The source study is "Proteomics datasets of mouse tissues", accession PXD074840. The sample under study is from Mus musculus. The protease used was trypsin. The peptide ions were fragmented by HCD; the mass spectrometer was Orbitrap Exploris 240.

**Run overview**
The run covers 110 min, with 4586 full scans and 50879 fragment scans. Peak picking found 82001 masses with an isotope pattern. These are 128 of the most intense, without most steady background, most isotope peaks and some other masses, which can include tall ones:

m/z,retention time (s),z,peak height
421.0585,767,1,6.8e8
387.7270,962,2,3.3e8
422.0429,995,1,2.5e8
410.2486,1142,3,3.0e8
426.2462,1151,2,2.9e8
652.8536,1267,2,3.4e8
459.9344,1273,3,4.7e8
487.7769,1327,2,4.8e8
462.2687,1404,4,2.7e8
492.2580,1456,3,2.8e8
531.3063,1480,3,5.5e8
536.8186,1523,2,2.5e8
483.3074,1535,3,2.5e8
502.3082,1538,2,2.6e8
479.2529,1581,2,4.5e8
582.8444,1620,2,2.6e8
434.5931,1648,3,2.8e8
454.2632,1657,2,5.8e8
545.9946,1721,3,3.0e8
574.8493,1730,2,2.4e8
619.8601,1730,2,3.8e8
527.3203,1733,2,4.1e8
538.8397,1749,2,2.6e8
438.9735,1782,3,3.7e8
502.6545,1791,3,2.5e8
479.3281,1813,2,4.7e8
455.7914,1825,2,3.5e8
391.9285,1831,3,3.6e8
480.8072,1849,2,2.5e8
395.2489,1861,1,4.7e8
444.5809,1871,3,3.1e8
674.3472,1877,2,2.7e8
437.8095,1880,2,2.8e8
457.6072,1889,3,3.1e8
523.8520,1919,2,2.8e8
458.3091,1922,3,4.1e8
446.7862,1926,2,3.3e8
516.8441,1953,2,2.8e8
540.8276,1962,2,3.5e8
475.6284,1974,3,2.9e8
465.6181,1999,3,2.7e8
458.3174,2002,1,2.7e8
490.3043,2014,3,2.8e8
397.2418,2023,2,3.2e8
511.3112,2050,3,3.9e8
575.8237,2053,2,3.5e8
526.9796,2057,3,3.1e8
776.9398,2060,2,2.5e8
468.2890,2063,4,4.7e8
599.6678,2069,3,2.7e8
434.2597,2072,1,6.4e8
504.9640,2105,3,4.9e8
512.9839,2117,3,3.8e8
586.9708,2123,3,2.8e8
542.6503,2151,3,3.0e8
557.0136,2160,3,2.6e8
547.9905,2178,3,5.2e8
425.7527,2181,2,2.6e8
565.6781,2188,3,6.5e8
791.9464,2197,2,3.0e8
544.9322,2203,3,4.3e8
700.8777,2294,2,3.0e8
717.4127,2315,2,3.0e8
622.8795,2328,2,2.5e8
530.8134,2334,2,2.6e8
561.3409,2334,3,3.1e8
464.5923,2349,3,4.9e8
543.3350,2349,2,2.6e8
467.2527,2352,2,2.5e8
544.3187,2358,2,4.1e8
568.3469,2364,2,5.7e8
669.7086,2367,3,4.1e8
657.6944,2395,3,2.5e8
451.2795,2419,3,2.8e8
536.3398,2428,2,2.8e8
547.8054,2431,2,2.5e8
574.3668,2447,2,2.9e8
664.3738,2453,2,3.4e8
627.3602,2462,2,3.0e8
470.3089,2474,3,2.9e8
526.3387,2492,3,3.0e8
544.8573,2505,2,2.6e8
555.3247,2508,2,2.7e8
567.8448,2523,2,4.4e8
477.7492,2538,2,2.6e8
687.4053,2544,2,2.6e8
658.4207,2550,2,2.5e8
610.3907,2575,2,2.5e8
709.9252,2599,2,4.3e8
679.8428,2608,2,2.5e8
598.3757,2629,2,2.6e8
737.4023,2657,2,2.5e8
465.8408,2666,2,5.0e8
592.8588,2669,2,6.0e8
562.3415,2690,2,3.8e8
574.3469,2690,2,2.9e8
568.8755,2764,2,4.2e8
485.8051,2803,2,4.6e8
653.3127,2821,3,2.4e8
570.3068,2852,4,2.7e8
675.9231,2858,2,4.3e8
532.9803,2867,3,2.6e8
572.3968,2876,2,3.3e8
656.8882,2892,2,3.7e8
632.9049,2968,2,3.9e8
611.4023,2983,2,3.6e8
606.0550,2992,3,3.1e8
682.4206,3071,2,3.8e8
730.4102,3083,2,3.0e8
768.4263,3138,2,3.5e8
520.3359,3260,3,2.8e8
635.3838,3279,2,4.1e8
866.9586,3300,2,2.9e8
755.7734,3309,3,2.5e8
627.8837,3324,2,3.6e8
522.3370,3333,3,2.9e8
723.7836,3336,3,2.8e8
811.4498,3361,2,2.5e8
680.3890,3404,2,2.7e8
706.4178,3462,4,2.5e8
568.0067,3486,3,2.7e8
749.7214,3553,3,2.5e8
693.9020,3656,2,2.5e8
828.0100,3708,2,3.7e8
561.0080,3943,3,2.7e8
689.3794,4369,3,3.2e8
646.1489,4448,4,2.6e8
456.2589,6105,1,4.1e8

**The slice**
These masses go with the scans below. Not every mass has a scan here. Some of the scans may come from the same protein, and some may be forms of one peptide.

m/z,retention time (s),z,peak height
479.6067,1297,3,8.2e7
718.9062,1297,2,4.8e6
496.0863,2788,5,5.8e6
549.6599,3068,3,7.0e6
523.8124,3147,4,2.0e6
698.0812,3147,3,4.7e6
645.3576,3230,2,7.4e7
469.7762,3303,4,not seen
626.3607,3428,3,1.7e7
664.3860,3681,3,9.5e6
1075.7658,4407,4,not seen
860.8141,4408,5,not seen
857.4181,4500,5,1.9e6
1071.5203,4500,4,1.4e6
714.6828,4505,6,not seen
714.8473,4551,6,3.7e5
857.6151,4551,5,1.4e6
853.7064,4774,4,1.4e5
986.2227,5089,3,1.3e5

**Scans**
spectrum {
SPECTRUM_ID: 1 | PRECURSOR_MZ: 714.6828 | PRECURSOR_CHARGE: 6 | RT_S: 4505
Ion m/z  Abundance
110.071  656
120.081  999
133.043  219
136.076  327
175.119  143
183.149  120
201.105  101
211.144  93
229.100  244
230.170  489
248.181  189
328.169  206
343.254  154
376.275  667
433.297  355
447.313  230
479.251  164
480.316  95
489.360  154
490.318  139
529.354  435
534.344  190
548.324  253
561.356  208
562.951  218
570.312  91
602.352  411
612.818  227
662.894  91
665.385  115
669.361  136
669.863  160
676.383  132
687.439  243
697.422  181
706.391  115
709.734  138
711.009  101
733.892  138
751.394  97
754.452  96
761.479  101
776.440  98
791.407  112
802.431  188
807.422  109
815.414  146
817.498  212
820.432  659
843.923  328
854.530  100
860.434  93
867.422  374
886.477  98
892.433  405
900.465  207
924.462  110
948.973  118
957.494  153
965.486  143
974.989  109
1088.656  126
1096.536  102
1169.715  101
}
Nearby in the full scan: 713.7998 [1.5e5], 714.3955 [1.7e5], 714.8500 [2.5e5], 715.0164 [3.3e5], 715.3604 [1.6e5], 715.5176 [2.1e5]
Candidates:
- (+229.16)-AFITHSGSHGIYEGIC(+57.02)NGVPMVMMPLFGDQMDNAK(+229.16), probability 90%
Source protein: UDP-glucuronosyltransferase 1A7 (Ugt1a7, Q6ZQM8) (or a close relative)
Annotation:
| m/z | ion |
|---|---|
| 376.275 | y1 |
| 447.313 | y2 |
| 676.383 | y4 |
| 807.422 | y5 |
| 561.356 | b3 |
| 612.818 | b10^2 |
| 669.361 | b11^2 |
| 815.414 | b13^2 |
| 843.923 | b14^2 |
| 562.951 | b14^3 |
| 900.465 | b15^2 |
| 711.009 | b18^3 |
| 1096.536 | y18-H2O^2 |
| 328.169 | int. VPM |
| 110.071 | imm H |
| 120.081 | imm F |
| 133.043 | imm C(cam) |
| 136.076 | imm Y |
| 230.170 | cleaved tag |
| 669.863 | b11^2 iso1 |

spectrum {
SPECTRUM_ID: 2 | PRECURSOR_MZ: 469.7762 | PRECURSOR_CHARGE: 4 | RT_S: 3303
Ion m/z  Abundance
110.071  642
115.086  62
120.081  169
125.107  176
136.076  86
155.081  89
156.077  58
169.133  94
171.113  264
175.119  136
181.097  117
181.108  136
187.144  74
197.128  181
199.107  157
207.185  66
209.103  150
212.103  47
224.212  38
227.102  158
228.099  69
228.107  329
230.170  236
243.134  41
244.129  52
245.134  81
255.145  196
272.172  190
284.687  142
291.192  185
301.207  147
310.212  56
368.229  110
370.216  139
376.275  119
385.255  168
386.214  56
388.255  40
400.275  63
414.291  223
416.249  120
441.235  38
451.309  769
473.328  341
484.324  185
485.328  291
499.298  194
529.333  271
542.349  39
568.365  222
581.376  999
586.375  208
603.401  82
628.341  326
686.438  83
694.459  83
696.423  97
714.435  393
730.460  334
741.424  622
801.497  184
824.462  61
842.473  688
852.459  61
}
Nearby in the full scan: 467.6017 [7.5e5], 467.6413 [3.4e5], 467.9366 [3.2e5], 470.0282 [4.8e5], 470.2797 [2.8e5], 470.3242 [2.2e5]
Candidates:
- (+229.16)-WLPQNDLLGHPK(+229.16), probability 45%
- (+229.16)-WIPQNDLLGHPK(+229.16), probability 45%
Source protein: UDP-glucuronosyltransferase 1A7 (Ugt1a7, Q6ZQM8) (or a close relative)
Annotation (top candidate):
| m/z | ion |
|---|---|
| 376.275 | y1 |
| 473.328 | y2 |
| 416.249 | b1 |
| 529.333 | b2 |
| 388.255 | a1 |
| 110.071 | imm H |
| 230.170 | cleaved tag |

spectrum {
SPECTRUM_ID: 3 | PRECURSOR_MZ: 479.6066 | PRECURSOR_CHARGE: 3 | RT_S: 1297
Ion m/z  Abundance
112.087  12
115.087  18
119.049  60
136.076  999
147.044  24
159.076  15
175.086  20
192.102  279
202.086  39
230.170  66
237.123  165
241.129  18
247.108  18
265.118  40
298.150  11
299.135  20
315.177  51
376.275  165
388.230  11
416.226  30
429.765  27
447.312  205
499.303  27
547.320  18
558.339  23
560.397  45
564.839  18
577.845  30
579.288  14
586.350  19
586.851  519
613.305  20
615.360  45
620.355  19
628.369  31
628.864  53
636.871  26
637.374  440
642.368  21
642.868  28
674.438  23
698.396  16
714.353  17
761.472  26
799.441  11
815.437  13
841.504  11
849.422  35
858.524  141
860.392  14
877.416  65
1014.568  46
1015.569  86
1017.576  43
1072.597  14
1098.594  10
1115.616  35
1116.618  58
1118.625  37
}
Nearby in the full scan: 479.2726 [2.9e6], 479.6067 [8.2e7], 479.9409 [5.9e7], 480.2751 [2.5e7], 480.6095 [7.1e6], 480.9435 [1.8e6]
Candidates:
- YTGTRPSNLAK(+229.16), probability 99%
Source protein: UDP-glucuronosyltransferase 1A7 (Ugt1a7, Q6ZQM8) (or a close relative)
Annotation:
| m/z | ion |
|---|---|
| 376.275 | y1 |
| 447.312 | y2 |
| 560.397 | y3 |
| 674.438 | y4 |
| 761.472 | y5 |
| 858.524 | y6 |
| 429.765 | y6^2 |
| 558.339 | y8^2 |
| 586.851 | y9^2 |
| 637.374 | y10^2 |
| 265.118 | b2 |
| 579.288 | b5 |
| 877.416 | b8 |
| 841.504 | y6-NH3 |
| 499.303 | y7-NH3^2 |
| 577.845 | y9-H2O^2 |
| 628.369 | y10-H2O^2 |
| 628.864 | y10-NH3^2 |
| 247.108 | b2-H2O |
| 860.392 | b8-NH3 |
| 237.123 | a2 |
| 849.422 | a8 |
| 159.076 | int. TG |
| 299.135 | int. PSN |
| 315.177 | int. GTR |
| 416.226 | int. TGTR |
| 112.087 | imm R-NH3 |
| 136.076 | imm Y |
| 230.170 | cleaved tag |

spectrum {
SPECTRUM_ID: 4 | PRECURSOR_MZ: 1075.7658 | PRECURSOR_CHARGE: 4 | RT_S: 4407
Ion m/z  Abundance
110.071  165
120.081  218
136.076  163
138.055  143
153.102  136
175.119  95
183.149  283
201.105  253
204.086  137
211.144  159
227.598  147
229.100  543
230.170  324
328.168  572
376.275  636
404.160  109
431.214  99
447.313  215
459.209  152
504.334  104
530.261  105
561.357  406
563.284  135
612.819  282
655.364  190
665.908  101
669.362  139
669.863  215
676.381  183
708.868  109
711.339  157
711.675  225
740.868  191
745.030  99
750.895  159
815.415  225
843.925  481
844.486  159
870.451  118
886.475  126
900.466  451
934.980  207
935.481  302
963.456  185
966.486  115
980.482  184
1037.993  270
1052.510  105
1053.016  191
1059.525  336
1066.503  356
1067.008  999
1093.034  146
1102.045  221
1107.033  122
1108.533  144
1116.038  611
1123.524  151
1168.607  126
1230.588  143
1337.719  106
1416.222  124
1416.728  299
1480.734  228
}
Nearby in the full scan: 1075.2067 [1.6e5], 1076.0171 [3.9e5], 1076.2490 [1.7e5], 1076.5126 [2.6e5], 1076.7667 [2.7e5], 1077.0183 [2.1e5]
Against scan 1, this peptide measures about 16.98 Da heavier. Recurring here: that scan's b10^2, b11^2, b13^2, b14^2, b15^2, y1, y2 and y4.
Candidates:
- (+229.16)-AFITHSGSHGIYEGIC(+57.02)N(+0.98)GVPMVMMPLFGDQM(+15.99)DNAK(+229.16), probability 90%
Source protein: UDP-glucuronosyltransferase 1A7 (Ugt1a7, Q6ZQM8) (or a close relative)
Annotation:
| m/z | ion |
|---|---|
| 376.275 | y1 |
| 447.313 | y2 |
| 676.381 | y4 |
| 1066.503 | y7 |
| 1123.524 | y8 |
| 1480.734 | y11 |
| 740.868 | y11^2 |
| 561.357 | b3 |
| 612.819 | b10^2 |
| 1337.719 | b11 |
| 669.362 | b11^2 |
| 750.895 | b12^2 |
| 815.415 | b13^2 |
| 843.925 | b14^2 |
| 900.466 | b15^2 |
| 980.482 | b16^2 |
| 1037.993 | b17^2 |
| 711.339 | b18^3 |
| 1116.038 | b19^2 |
| 1059.525 | y8-CH4SO |
| 1416.728 | y11-CH4SO |
| 708.868 | y11-CH4SO^2 |
| 1107.033 | b19-H2O^2 |
| 183.149 | int. PL-CO |
| 201.105 | int. PM-CO |
| 211.144 | int. PL |
| 229.100 | int. PM |
| 328.168 | int. VPM |
| 459.209 | int. PMVM |
| 530.261 | int. PLFGD |
| 110.071 | imm H |
| 120.081 | imm F |
| 136.076 | imm Y |
| 230.170 | cleaved tag |
| 669.863 | b11^2 iso1 |
| 711.675 | b18^3 iso1 |

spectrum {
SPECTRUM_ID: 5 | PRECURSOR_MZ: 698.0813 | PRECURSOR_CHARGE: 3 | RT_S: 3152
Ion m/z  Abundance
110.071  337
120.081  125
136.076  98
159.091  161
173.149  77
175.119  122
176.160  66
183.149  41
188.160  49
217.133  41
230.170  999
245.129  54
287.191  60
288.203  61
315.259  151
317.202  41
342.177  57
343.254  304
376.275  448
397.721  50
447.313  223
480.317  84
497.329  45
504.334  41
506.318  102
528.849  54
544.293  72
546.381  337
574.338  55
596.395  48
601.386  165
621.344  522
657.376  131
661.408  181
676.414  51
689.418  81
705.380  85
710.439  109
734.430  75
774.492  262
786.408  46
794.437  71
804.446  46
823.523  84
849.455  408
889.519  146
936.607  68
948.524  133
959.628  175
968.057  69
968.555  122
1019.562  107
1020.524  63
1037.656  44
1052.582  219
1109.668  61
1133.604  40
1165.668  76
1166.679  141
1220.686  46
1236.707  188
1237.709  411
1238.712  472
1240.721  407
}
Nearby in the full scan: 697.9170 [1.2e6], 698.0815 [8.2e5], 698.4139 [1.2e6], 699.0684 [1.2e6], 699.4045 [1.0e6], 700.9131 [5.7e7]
Candidates:
- (+229.16)-SLGSMVSEIPEK(+229.16)K(+229.16), probability 90%
Source protein: UDP-glucuronosyltransferase 1A7 (Ugt1a7, Q6ZQM8) (or a close relative)
Annotation:
| m/z | ion |
|---|---|
| 376.275 | y1 |
| 959.628 | y4 |
| 480.317 | y4^2 |
| 601.386 | y6^2 |
| 317.202 | b1 |
| 574.338 | b4 |
| 705.380 | b5 |
| 804.446 | b6 |
| 1020.524 | b8 |
| 1133.604 | b9 |
| 230.170 | cleaved tag |

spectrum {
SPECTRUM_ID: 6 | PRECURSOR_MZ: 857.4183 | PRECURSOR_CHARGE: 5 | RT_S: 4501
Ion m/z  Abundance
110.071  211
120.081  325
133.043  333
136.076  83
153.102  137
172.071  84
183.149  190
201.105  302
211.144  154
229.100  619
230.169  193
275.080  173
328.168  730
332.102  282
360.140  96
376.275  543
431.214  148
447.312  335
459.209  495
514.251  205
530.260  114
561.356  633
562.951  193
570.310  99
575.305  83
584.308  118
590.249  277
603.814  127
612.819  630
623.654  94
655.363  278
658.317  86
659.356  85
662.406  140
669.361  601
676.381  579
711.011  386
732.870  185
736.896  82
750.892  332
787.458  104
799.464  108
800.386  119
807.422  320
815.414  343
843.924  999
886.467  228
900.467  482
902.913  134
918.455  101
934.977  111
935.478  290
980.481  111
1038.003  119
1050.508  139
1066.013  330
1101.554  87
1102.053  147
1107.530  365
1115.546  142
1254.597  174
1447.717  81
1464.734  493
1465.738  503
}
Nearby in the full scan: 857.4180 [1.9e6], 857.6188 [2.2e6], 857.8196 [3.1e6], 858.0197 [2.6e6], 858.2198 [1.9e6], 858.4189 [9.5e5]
Same neutral mass as scan 1, at another charge and at about the same time. Recurring here: scan 1's b14^2, b14^3, b15^2, b18^3, y1, y2, y4 and y5.
Candidates:
- (+229.16)-AFITHSGSHGIYEGIC(+57.02)NGVPMVMMPLFGDQMDNAK(+229.16), probability 99%
Source protein: UDP-glucuronosyltransferase 1A7 (Ugt1a7, Q6ZQM8) (or a close relative)
Annotation:
| m/z | ion |
|---|---|
| 376.275 | y1 |
| 447.312 | y2 |
| 676.381 | y4 |
| 807.422 | y5 |
| 935.478 | y6 |
| 1050.508 | y7 |
| 1107.530 | y8 |
| 1254.597 | y9 |
| 1464.734 | y11 |
| 732.870 | y11^2 |
| 561.356 | b3 |
| 662.406 | b4 |
| 799.464 | b5 |
| 584.308 | b9^2 |
| 612.819 | b10^2 |
| 669.361 | b11^2 |
| 750.892 | b12^2 |
| 815.414 | b13^2 |
| 843.924 | b14^2 |
| 562.951 | b14^3 |
| 900.467 | b15^2 |
| 980.481 | b16^2 |
| 1066.013 | b18^2 |
| 711.011 | b18^3 |
| 1115.546 | b19^2 |
| 659.356 | y4-NH3 |
| 918.455 | y6-NH3 |
| 1447.717 | y11-NH3 |
| 575.305 | b9-H2O^2 |
| 603.814 | b10-H2O^2 |
| 172.071 | int. NG |
| 183.149 | int. PL-CO |
| 201.105 | int. PM-CO |
| 211.144 | int. PL |
| 229.100 | int. PM |
| 275.080 | int. C(+57.02)N |
| 328.168 | int. VPM |
| 332.102 | int. C(+57.02)NG |
| 360.140 | int. MMP |
| 459.209 | int. PMVM |
| 530.260 | int. PLFGD |
| 590.249 | int. PMVMM |
| 658.317 | int. PLFGDQ |
| 110.071 | imm H |
| 120.081 | imm F |
| 133.043 | imm C(cam) |
| 136.076 | imm Y |
| 230.169 | cleaved tag |
| 1465.738 | y11 iso1 |

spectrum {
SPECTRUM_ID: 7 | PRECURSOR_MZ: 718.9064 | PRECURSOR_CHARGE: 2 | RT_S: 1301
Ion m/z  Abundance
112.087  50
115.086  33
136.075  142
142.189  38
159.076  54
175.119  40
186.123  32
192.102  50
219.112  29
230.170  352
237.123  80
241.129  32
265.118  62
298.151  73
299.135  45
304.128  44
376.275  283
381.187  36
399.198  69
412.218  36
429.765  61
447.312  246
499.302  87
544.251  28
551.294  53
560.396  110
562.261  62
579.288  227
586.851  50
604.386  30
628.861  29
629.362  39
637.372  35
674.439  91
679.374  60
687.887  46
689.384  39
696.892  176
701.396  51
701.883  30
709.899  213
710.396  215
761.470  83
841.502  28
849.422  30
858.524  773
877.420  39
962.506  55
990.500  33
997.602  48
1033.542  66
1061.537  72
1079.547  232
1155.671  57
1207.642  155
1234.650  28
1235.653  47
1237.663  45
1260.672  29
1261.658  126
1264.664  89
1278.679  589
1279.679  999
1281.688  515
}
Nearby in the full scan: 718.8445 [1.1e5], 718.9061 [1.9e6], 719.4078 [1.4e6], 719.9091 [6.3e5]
The same neutral mass as scan 3, at another charge and at about the same time. Recurring here: scan 3's y2, y3, y4, y5, y6, y6^2, y9^2 and y10^2.
Candidates:
- YTGTRPSNLAK(+229.16), probability 99%
Source protein: UDP-glucuronosyltransferase 1A7 (Ugt1a7, Q6ZQM8) (or a close relative)
Annotation:
| m/z | ion |
|---|---|
| 376.275 | y1 |
| 447.312 | y2 |
| 560.396 | y3 |
| 674.439 | y4 |
| 761.470 | y5 |
| 858.524 | y6 |
| 429.765 | y6^2 |
| 586.851 | y9^2 |
| 637.372 | y10^2 |
| 265.118 | b2 |
| 579.288 | b5 |
| 877.420 | b8 |
| 990.500 | b9 |
| 1061.537 | b10 |
| 841.502 | y6-NH3 |
| 997.602 | y7-NH3 |
| 499.302 | y7-NH3^2 |
| 1155.671 | y9-NH3 |
| 628.861 | y10-NH3^2 |
| 304.128 | b3-H2O |
| 562.261 | b5-NH3 |
| 237.123 | a2 |
| 551.294 | a5 |
| 849.422 | a8 |
| 962.506 | a9 |
| 1033.542 | a10 |
| 709.899 | precursor-H2O^2 |
| 710.396 | precursor-NH3^2 |
| 159.076 | int. TG |
| 299.135 | int. PSN |
| 412.218 | int. PSNL |
| 112.087 | imm R-NH3 |
| 136.075 | imm Y |
| 230.170 | cleaved tag |
| 629.362 | y10-NH3^2 iso1 |

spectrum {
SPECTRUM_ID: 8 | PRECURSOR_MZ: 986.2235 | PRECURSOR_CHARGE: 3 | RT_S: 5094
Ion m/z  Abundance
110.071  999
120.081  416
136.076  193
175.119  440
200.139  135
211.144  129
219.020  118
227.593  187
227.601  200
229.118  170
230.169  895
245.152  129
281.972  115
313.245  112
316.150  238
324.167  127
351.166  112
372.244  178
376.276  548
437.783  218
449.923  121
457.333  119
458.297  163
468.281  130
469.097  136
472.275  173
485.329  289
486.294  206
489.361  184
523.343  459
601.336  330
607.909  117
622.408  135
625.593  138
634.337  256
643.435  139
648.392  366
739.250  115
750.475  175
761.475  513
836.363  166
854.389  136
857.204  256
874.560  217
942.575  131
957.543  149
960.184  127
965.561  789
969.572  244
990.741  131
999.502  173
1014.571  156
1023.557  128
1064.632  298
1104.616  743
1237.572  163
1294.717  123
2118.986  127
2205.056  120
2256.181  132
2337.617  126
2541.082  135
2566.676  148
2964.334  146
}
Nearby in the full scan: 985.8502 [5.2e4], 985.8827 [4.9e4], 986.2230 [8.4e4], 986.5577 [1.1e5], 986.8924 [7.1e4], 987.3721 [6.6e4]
Candidates:
- (+229.16)-AAIYLLDDPLAALDAHVSQQVFK(+229.16), probability 99%
Source protein: ATP-binding cassette sub-family C member 6 (Abcc6, Q9R1S7)
Annotation:
| m/z | ion |
|---|---|
| 376.276 | y1 |
| 523.343 | y2 |
| 622.408 | y3 |
| 750.475 | y4 |
| 965.561 | y6 |
| 1064.632 | y7 |
| 372.244 | b2 |
| 485.329 | b3 |
| 648.392 | b4 |
| 761.475 | b5 |
| 874.560 | b6 |
| 1104.616 | b8 |
| 457.333 | a3 |
| 211.144 | int. PL |
| 229.118 | int. LD |
| 324.167 | int. HVS |
| 110.071 | imm H |
| 120.081 | imm F |
| 136.076 | imm Y |
| 230.169 | cleaved tag |

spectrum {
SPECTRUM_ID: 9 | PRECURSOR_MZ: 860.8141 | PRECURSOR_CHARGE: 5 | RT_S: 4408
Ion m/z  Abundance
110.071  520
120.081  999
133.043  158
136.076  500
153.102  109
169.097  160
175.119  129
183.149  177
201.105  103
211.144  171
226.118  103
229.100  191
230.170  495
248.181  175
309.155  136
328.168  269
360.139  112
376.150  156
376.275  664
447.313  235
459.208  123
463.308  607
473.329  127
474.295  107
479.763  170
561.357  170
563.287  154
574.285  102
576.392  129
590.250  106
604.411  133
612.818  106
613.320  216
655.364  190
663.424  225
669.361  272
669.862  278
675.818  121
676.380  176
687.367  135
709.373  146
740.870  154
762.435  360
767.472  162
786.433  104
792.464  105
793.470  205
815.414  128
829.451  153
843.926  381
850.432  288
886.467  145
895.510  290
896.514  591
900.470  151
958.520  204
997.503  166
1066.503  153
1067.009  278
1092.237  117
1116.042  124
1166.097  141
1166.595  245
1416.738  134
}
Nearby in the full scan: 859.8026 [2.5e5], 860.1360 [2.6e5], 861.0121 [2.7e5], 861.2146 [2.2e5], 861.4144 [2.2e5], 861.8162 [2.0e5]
The same neutral mass as scan 4, in a different charge state and at about the same time. Shared peaks include scan 4's b14^2, b15^2, b19^2, y1, y2, y4, y7 and y11^2.
Candidates:
- (+229.16)-AFITHSGSHGIYEGIC(+57.02)N(+0.98)GVPMVMMPLFGDQM(+15.99)DNAK(+229.16), probability 90%
Source protein: UDP-glucuronosyltransferase 1A7 (Ugt1a7, Q6ZQM8) (or a close relative)
Annotation:
| m/z | ion |
|---|---|
| 376.275 | y1 |
| 447.313 | y2 |
| 676.380 | y4 |
| 1066.503 | y7 |
| 740.870 | y11^2 |
| 561.357 | b3 |
| 612.818 | b10^2 |
| 669.361 | b11^2 |
| 815.414 | b13^2 |
| 843.926 | b14^2 |
| 900.470 | b15^2 |
| 1116.042 | b19^2 |
| 1416.738 | y11-CH4SO |
| 328.168 | int. VPM |
| 360.139 | int. MMP |
| 459.208 | int. PMVM |
| 590.250 | int. PMVMM |
| 110.071 | imm H |
| 120.081 | imm F |
| 133.043 | imm C(cam) |
| 136.076 | imm Y |
| 230.170 | cleaved tag |
| 669.862 | b11^2 iso1 |

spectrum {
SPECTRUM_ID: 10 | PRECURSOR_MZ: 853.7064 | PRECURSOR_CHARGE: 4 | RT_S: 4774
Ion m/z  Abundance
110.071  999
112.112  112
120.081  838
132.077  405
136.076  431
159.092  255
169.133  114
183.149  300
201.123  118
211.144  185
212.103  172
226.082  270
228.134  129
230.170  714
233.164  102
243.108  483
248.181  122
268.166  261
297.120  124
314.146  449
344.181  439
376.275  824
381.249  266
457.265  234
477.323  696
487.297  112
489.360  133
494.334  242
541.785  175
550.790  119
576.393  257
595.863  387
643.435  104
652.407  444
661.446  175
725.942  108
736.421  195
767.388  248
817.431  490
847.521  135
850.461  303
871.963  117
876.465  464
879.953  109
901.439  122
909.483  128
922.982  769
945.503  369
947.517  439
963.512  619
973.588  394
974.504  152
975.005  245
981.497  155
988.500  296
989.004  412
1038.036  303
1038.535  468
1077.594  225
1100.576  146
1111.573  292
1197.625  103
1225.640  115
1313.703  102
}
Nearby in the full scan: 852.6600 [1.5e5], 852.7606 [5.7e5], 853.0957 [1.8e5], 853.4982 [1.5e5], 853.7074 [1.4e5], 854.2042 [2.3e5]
Candidates:
- (+229.16)-GDFVLDYPRPIMPNMVFIGGINC(+57.02)VTK(+229.16), probability 90%
Source protein: a variant or close relative of UDP-glucuronosyltransferase 1A7 (Ugt1a7, Q6ZQM8)
Annotation:
| m/z | ion |
|---|---|
| 376.275 | y1 |
| 477.323 | y2 |
| 576.393 | y3 |
| 736.421 | y4 |
| 850.461 | y5 |
| 1077.594 | y8 |
| 876.465 | b6 |
| 817.431 | b12^2 |
| 922.982 | b14^2 |
| 988.500 | b15^2 |
| 1038.036 | b16^2 |
| 1111.573 | b17^2 |
| 228.134 | int. IGG |
| 120.081 | imm F |
| 136.076 | imm Y |
| 230.170 | cleaved tag |
| 989.004 | b15^2 iso1 |
| 1038.535 | b16^2 iso1 |

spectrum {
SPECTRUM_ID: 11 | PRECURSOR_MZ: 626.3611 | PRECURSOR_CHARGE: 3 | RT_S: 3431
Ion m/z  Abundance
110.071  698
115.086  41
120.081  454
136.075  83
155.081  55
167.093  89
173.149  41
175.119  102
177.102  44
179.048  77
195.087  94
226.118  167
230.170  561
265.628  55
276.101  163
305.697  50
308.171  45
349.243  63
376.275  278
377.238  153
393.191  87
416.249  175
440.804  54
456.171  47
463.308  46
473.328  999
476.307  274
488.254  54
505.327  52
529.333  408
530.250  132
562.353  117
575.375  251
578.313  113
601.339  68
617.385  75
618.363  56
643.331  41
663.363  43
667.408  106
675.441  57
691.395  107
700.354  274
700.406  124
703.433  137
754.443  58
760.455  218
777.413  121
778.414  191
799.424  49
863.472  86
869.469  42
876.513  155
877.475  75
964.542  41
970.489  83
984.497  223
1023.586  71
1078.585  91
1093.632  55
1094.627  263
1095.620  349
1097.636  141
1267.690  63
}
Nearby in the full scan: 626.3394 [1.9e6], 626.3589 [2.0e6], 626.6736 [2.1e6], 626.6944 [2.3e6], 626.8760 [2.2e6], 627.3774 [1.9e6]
Candidates:
- (+229.16)-WLPQN(+0.98)DLLGHPK(+229.16), probability 70%
- (+229.16)-WIPQN(+0.98)DLLGHPK(+229.16), probability 25%
Source protein: UDP-glucuronosyltransferase 1A7 (Ugt1a7, Q6ZQM8) (or a close relative)
Annotation (top candidate):
| m/z | ion |
|---|---|
| 376.275 | y1 |
| 473.328 | y2 |
| 305.697 | y3^2 |
| 667.408 | y4 |
| 416.249 | b1 |
| 529.333 | b2 |
| 754.443 | b4 |
| 869.469 | b5 |
| 984.497 | b6 |
| 1267.690 | b9 |
| 308.171 | int. LGH |
| 456.171 | int. PQN(+0.98)D |
| 110.071 | imm H |
| 230.170 | cleaved tag |

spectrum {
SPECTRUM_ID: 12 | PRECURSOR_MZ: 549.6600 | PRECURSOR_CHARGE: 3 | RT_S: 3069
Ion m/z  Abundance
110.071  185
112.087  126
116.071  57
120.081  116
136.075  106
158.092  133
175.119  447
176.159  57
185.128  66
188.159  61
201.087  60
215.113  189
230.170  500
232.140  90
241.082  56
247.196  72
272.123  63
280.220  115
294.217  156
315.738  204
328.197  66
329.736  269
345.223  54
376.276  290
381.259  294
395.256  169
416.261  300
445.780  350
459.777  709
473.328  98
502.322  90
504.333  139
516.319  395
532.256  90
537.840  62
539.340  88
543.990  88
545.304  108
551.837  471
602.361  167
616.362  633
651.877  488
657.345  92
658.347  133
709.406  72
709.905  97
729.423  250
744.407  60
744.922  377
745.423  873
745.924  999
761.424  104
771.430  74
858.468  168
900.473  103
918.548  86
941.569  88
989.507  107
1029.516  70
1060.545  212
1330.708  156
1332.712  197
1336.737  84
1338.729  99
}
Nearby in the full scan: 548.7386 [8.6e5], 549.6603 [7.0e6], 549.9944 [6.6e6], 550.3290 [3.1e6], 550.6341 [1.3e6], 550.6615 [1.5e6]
Candidates:
- (+229.16)-K(+229.16)AMEIAEALGR, probability 99%
Source protein: UDP-glucuronosyltransferase 1A7 (Ugt1a7, Q6ZQM8) (or a close relative)
Annotation:
| m/z | ion |
|---|---|
| 175.119 | y1 |
| 232.140 | y2 |
| 345.223 | y3 |
| 416.261 | y4 |
| 545.304 | y5 |
| 729.423 | y7 |
| 858.468 | y8 |
| 989.507 | y9 |
| 1060.545 | y10 |
| 294.217 | b1^2 |
| 329.736 | b2^2 |
| 395.256 | b3^2 |
| 918.548 | b4 |
| 459.777 | b4^2 |
| 516.319 | b5^2 |
| 551.837 | b6^2 |
| 616.362 | b7^2 |
| 651.877 | b8^2 |
| 158.092 | y1-NH3 |
| 215.113 | y2-NH3 |
| 328.197 | y3-NH3 |
| 185.128 | int. IA |
| 201.087 | int. AE |
| 272.123 | int. AEA |
| 112.087 | imm R-NH3 |
| 230.170 | cleaved tag |

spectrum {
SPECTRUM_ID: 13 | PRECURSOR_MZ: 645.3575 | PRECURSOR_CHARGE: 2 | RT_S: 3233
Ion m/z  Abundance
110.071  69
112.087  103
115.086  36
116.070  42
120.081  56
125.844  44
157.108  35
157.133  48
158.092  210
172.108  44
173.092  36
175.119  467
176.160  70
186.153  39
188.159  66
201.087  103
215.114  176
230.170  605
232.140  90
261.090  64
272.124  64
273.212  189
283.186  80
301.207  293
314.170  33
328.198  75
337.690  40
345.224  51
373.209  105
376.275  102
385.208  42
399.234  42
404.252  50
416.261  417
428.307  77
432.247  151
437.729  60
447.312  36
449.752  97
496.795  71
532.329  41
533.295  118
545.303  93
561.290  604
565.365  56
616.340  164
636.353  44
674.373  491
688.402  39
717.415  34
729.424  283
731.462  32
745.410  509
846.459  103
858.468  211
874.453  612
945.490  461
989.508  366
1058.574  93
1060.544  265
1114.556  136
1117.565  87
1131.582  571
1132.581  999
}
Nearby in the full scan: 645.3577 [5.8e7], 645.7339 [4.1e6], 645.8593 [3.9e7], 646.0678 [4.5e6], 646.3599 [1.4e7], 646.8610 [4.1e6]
Against scan 12, the neutral mass is about 357.26 Da lighter. Shared peaks include scan 12's y1, y2, y3, y4, y5, y7, y8 and y9. Shifted by that mass: that scan's b4 to 561.290 (b3 here).
Candidates:
- (+229.16)-AMEIAEALGR, probability 99%
Source protein: UDP-glucuronosyltransferase 1A7 (Ugt1a7, Q6ZQM8) (or a close relative)
Annotation:
| m/z | ion |
|---|---|
| 175.119 | y1 |
| 232.140 | y2 |
| 345.224 | y3 |
| 416.261 | y4 |
| 545.303 | y5 |
| 616.340 | y6 |
| 729.424 | y7 |
| 858.468 | y8 |
| 989.508 | y9 |
| 301.207 | b1 |
| 432.247 | b2 |
| 561.290 | b3 |
| 674.373 | b4 |
| 745.410 | b5 |
| 874.453 | b6 |
| 945.490 | b7 |
| 1058.574 | b8 |
| 157.108 | y1-H2O |
| 158.092 | y1-NH3 |
| 215.114 | y2-NH3 |
| 328.198 | y3-NH3 |
| 399.234 | y4-NH3 |
| 273.212 | a1 |
| 404.252 | a2 |
| 533.295 | a3 |
| 717.415 | a5 |
| 846.459 | a6 |
| 636.353 | precursor-H2O^2 |
| 173.092 | int. AE-CO |
| 201.087 | int. AE |
| 261.090 | int. ME |
| 272.124 | int. AEA |
| 314.170 | int. EIA |
| 385.208 | int. IAEA |
| 112.087 | imm R-NH3 |
| 230.170 | cleaved tag |

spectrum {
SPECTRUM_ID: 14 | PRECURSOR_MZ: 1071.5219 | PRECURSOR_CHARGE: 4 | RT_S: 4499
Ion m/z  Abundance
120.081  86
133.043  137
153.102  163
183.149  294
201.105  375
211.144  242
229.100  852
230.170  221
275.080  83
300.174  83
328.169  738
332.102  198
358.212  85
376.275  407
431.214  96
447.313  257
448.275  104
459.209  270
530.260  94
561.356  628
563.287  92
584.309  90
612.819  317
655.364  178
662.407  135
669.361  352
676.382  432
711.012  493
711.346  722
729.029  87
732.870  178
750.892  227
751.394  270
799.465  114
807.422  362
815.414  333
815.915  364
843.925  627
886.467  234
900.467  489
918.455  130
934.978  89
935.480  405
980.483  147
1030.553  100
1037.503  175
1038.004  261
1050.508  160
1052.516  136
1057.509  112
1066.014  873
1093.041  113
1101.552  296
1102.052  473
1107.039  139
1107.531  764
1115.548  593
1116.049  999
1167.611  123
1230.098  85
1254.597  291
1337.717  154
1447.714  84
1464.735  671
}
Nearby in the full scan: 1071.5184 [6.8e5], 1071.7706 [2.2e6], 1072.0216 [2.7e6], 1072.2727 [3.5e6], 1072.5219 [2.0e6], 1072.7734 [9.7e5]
Same neutral mass as scan 6, in a different charge state and at about the same time. The peaks in common include that scan's y4, y5, y6, y7, y8, y9, y11 and y11^2.
Candidates:
- (+229.16)-AFITHSGSHGIYEGIC(+57.02)NGVPMVMMPLFGDQMDNAK(+229.16), probability 99%
Source protein: UDP-glucuronosyltransferase 1A7 (Ugt1a7, Q6ZQM8) (or a close relative)
Annotation:
| m/z | ion |
|---|---|
| 376.275 | y1 |
| 447.313 | y2 |
| 676.382 | y4 |
| 807.422 | y5 |
| 935.480 | y6 |
| 1050.508 | y7 |
| 1107.531 | y8 |
| 1254.597 | y9 |
| 1464.735 | y11 |
| 732.870 | y11^2 |
| 448.275 | b2 |
| 561.356 | b3 |
| 662.407 | b4 |
| 799.465 | b5 |
| 1030.553 | b8 |
| 1167.611 | b9 |
| 584.309 | b9^2 |
| 612.819 | b10^2 |
| 1337.717 | b11 |
| 669.361 | b11^2 |
| 750.892 | b12^2 |
| 815.414 | b13^2 |
| 843.925 | b14^2 |
| 900.467 | b15^2 |
| 980.483 | b16^2 |
| 1037.503 | b17^2 |
| 1066.014 | b18^2 |
| 711.012 | b18^3 |
| 1115.548 | b19^2 |
| 918.455 | y6-NH3 |
| 1447.714 | y11-NH3 |
| 1057.509 | b18-NH3^2 |
| 1107.039 | b19-NH3^2 |
| 183.149 | int. PL-CO |
| 201.105 | int. PM-CO |
| 211.144 | int. PL |
| 229.100 | int. PM |
| 275.080 | int. C(+57.02)N |
| 328.169 | int. VPM |
| 332.102 | int. C(+57.02)NG |
| 358.212 | int. PLF |
| 459.209 | int. PMVM |
| 530.260 | int. PLFGD |
| 120.081 | imm F |
| 133.043 | imm C(cam) |
| 230.170 | cleaved tag |
| 711.346 | b18^3 iso1 |
| 751.394 | b12^2 iso1 |
| 815.915 | b13^2 iso1 |
| 1038.004 | b17^2 iso1 |
| 1116.049 | b19^2 iso1 |

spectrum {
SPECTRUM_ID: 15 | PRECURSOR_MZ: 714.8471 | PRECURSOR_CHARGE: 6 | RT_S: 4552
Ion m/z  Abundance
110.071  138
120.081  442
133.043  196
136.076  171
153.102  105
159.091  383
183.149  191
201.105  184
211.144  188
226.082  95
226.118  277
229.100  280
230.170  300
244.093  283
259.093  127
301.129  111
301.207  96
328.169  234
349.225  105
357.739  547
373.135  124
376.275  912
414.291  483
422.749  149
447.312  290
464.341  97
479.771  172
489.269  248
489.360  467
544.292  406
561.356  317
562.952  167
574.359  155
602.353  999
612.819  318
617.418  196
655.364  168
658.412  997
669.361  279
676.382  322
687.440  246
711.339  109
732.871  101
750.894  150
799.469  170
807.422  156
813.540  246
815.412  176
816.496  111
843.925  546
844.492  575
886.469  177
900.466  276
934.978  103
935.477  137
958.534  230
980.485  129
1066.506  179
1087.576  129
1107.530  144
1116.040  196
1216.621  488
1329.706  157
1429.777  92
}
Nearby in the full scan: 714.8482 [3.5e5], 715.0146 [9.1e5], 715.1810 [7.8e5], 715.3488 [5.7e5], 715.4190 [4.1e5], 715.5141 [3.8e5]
Against scan 14, the neutral mass is about 0.98 Da heavier. Recurring here: scan 14's b16^2, y1, y2, y4, y5, y6, y8 and y11^2. Moved by the same mass, divided by the ion's charge: scan 14's b18^2 to 1066.506, b18^3 to 711.339, b19^2 to 1116.040.
Candidates:
- (+229.16)-AFITHSGSHGIYEGIC(+57.02)N(+0.98)GVPMVMMPLFGDQMDNAK(+229.16), probability 90%
Source protein: UDP-glucuronosyltransferase 1A7 (Ugt1a7, Q6ZQM8) (or a close relative)
Annotation:
| m/z | ion |
|---|---|
| 376.275 | y1 |
| 447.312 | y2 |
| 676.382 | y4 |
| 807.422 | y5 |
| 935.477 | y6 |
| 1107.530 | y8 |
| 732.871 | y11^2 |
| 301.207 | b1 |
| 561.356 | b3 |
| 799.469 | b5 |
| 612.819 | b10^2 |
| 669.361 | b11^2 |
| 750.894 | b12^2 |
| 815.412 | b13^2 |
| 843.925 | b14^2 |
| 562.952 | b14^3 |
| 900.466 | b15^2 |
| 980.485 | b16^2 |
| 1066.506 | b18^2 |
| 711.339 | b18^3 |
| 1116.040 | b19^2 |
| 328.169 | int. VPM |
| 110.071 | imm H |
| 120.081 | imm F |
| 133.043 | imm C(cam) |
| 136.076 | imm Y |
| 230.170 | cleaved tag |

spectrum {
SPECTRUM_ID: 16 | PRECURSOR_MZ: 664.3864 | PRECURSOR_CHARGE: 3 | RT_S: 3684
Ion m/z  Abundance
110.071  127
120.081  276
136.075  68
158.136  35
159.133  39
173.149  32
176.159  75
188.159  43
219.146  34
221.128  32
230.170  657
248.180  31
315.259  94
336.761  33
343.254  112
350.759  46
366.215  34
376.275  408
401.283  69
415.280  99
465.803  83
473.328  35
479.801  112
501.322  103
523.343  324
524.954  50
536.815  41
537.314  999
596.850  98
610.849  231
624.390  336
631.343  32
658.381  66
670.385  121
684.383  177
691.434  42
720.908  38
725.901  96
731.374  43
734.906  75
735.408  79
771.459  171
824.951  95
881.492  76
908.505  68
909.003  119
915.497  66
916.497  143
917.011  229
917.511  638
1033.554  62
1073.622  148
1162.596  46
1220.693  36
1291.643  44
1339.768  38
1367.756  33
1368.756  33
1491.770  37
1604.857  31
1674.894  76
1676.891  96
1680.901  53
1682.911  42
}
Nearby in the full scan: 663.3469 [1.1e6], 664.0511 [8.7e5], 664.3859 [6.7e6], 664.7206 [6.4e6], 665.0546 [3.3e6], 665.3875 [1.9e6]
Candidates:
- (+229.16)-IK(+229.16)EEDFFTFK(+229.16), probability 99%
Source protein: a variant or close relative of UDP-glucuronosyltransferase 1A7 (Ugt1a7, Q6ZQM8)
Annotation:
| m/z | ion |
|---|---|
| 376.275 | y1 |
| 523.343 | y2 |
| 624.390 | y3 |
| 771.459 | y4 |
| 1033.554 | y6 |
| 1162.596 | y7 |
| 1291.643 | y8 |
| 824.951 | y9^2 |
| 343.254 | b1 |
| 350.759 | b2^2 |
| 415.280 | b3^2 |
| 479.801 | b4^2 |
| 1073.622 | b5 |
| 537.314 | b5^2 |
| 1220.693 | b6 |
| 610.849 | b6^2 |
| 1367.756 | b7 |
| 684.383 | b7^2 |
| 734.906 | b8^2 |
| 725.901 | b8-H2O^2 |
| 315.259 | a1 |
| 1339.768 | a7 |
| 658.381 | precursor-H2O^3 |
| 731.374 | int. K(+229.16)EED |
| 120.081 | imm F |
| 230.170 | cleaved tag |
| 735.408 | b8^2 iso1 |
| 1368.756 | b7 iso1 |

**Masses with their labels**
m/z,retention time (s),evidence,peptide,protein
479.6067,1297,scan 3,YTGTRPSNLAK(+229.16),Ugt1a7 (or a close relative)
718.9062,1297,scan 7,YTGTRPSNLAK(+229.16),Ugt1a7 (or a close relative)
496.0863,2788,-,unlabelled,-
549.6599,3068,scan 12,(+229.16)-K(+229.16)AMEIAEALGR,Ugt1a7 (or a close relative)
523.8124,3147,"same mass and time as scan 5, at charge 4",(+229.16)-SLGSMVSEIPEK(+229.16)K(+229.16),Ugt1a7 (or a close relative)
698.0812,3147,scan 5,(+229.16)-SLGSMVSEIPEK(+229.16)K(+229.16),Ugt1a7 (or a close relative)
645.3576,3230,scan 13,(+229.16)-AMEIAEALGR,Ugt1a7 (or a close relative)
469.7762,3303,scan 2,(+229.16)-WLPQNDLLGHPK(+229.16) (I or L uncertain),Ugt1a7 (or a close relative)
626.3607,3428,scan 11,(+229.16)-WLPQN(+0.98)DLLGHPK(+229.16) (I or L uncertain),Ugt1a7 (or a close relative)
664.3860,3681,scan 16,(+229.16)-IK(+229.16)EEDFFTFK(+229.16),a variant or close relative of Ugt1a7
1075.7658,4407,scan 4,(+229.16)-AFITHSGSHGIYEGIC(+57.02)N(+0.98)GVPMVMMPLFGDQM(+15.99)DNAK(+229.16),Ugt1a7 (or a close relative)
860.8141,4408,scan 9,(+229.16)-AFITHSGSHGIYEGIC(+57.02)N(+0.98)GVPMVMMPLFGDQM(+15.99)DNAK(+229.16),Ugt1a7 (or a close relative)
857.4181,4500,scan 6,(+229.16)-AFITHSGSHGIYEGIC(+57.02)NGVPMVMMPLFGDQMDNAK(+229.16),Ugt1a7 (or a close relative)
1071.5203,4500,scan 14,(+229.16)-AFITHSGSHGIYEGIC(+57.02)NGVPMVMMPLFGDQMDNAK(+229.16),Ugt1a7 (or a close relative)
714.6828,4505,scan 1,(+229.16)-AFITHSGSHGIYEGIC(+57.02)NGVPMVMMPLFGDQMDNAK(+229.16),Ugt1a7 (or a close relative)
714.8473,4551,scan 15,(+229.16)-AFITHSGSHGIYEGIC(+57.02)N(+0.98)GVPMVMMPLFGDQMDNAK(+229.16),Ugt1a7 (or a close relative)
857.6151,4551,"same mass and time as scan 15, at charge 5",(+229.16)-AFITHSGSHGIYEGIC(+57.02)N(+0.98)GVPMVMMPLFGDQMDNAK(+229.16),Ugt1a7 (or a close relative)
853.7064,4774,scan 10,(+229.16)-GDFVLDYPRPIMPNMVFIGGINC(+57.02)VTK(+229.16),a variant or close relative of Ugt1a7
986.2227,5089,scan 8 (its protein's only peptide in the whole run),(+229.16)-AAIYLLDDPLAALDAHVSQQVFK(+229.16),Abcc6 (rests on one peptide)

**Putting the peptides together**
- Scans 1, 2, 3, 4, 5, 6, 7, 9, 10, 11, 12, 13, 14, 15 and 16: 8 peptides of UDP-glucuronosyltransferase 1A7 (Ugt1a7, Q6ZQM8) or of its close relatives.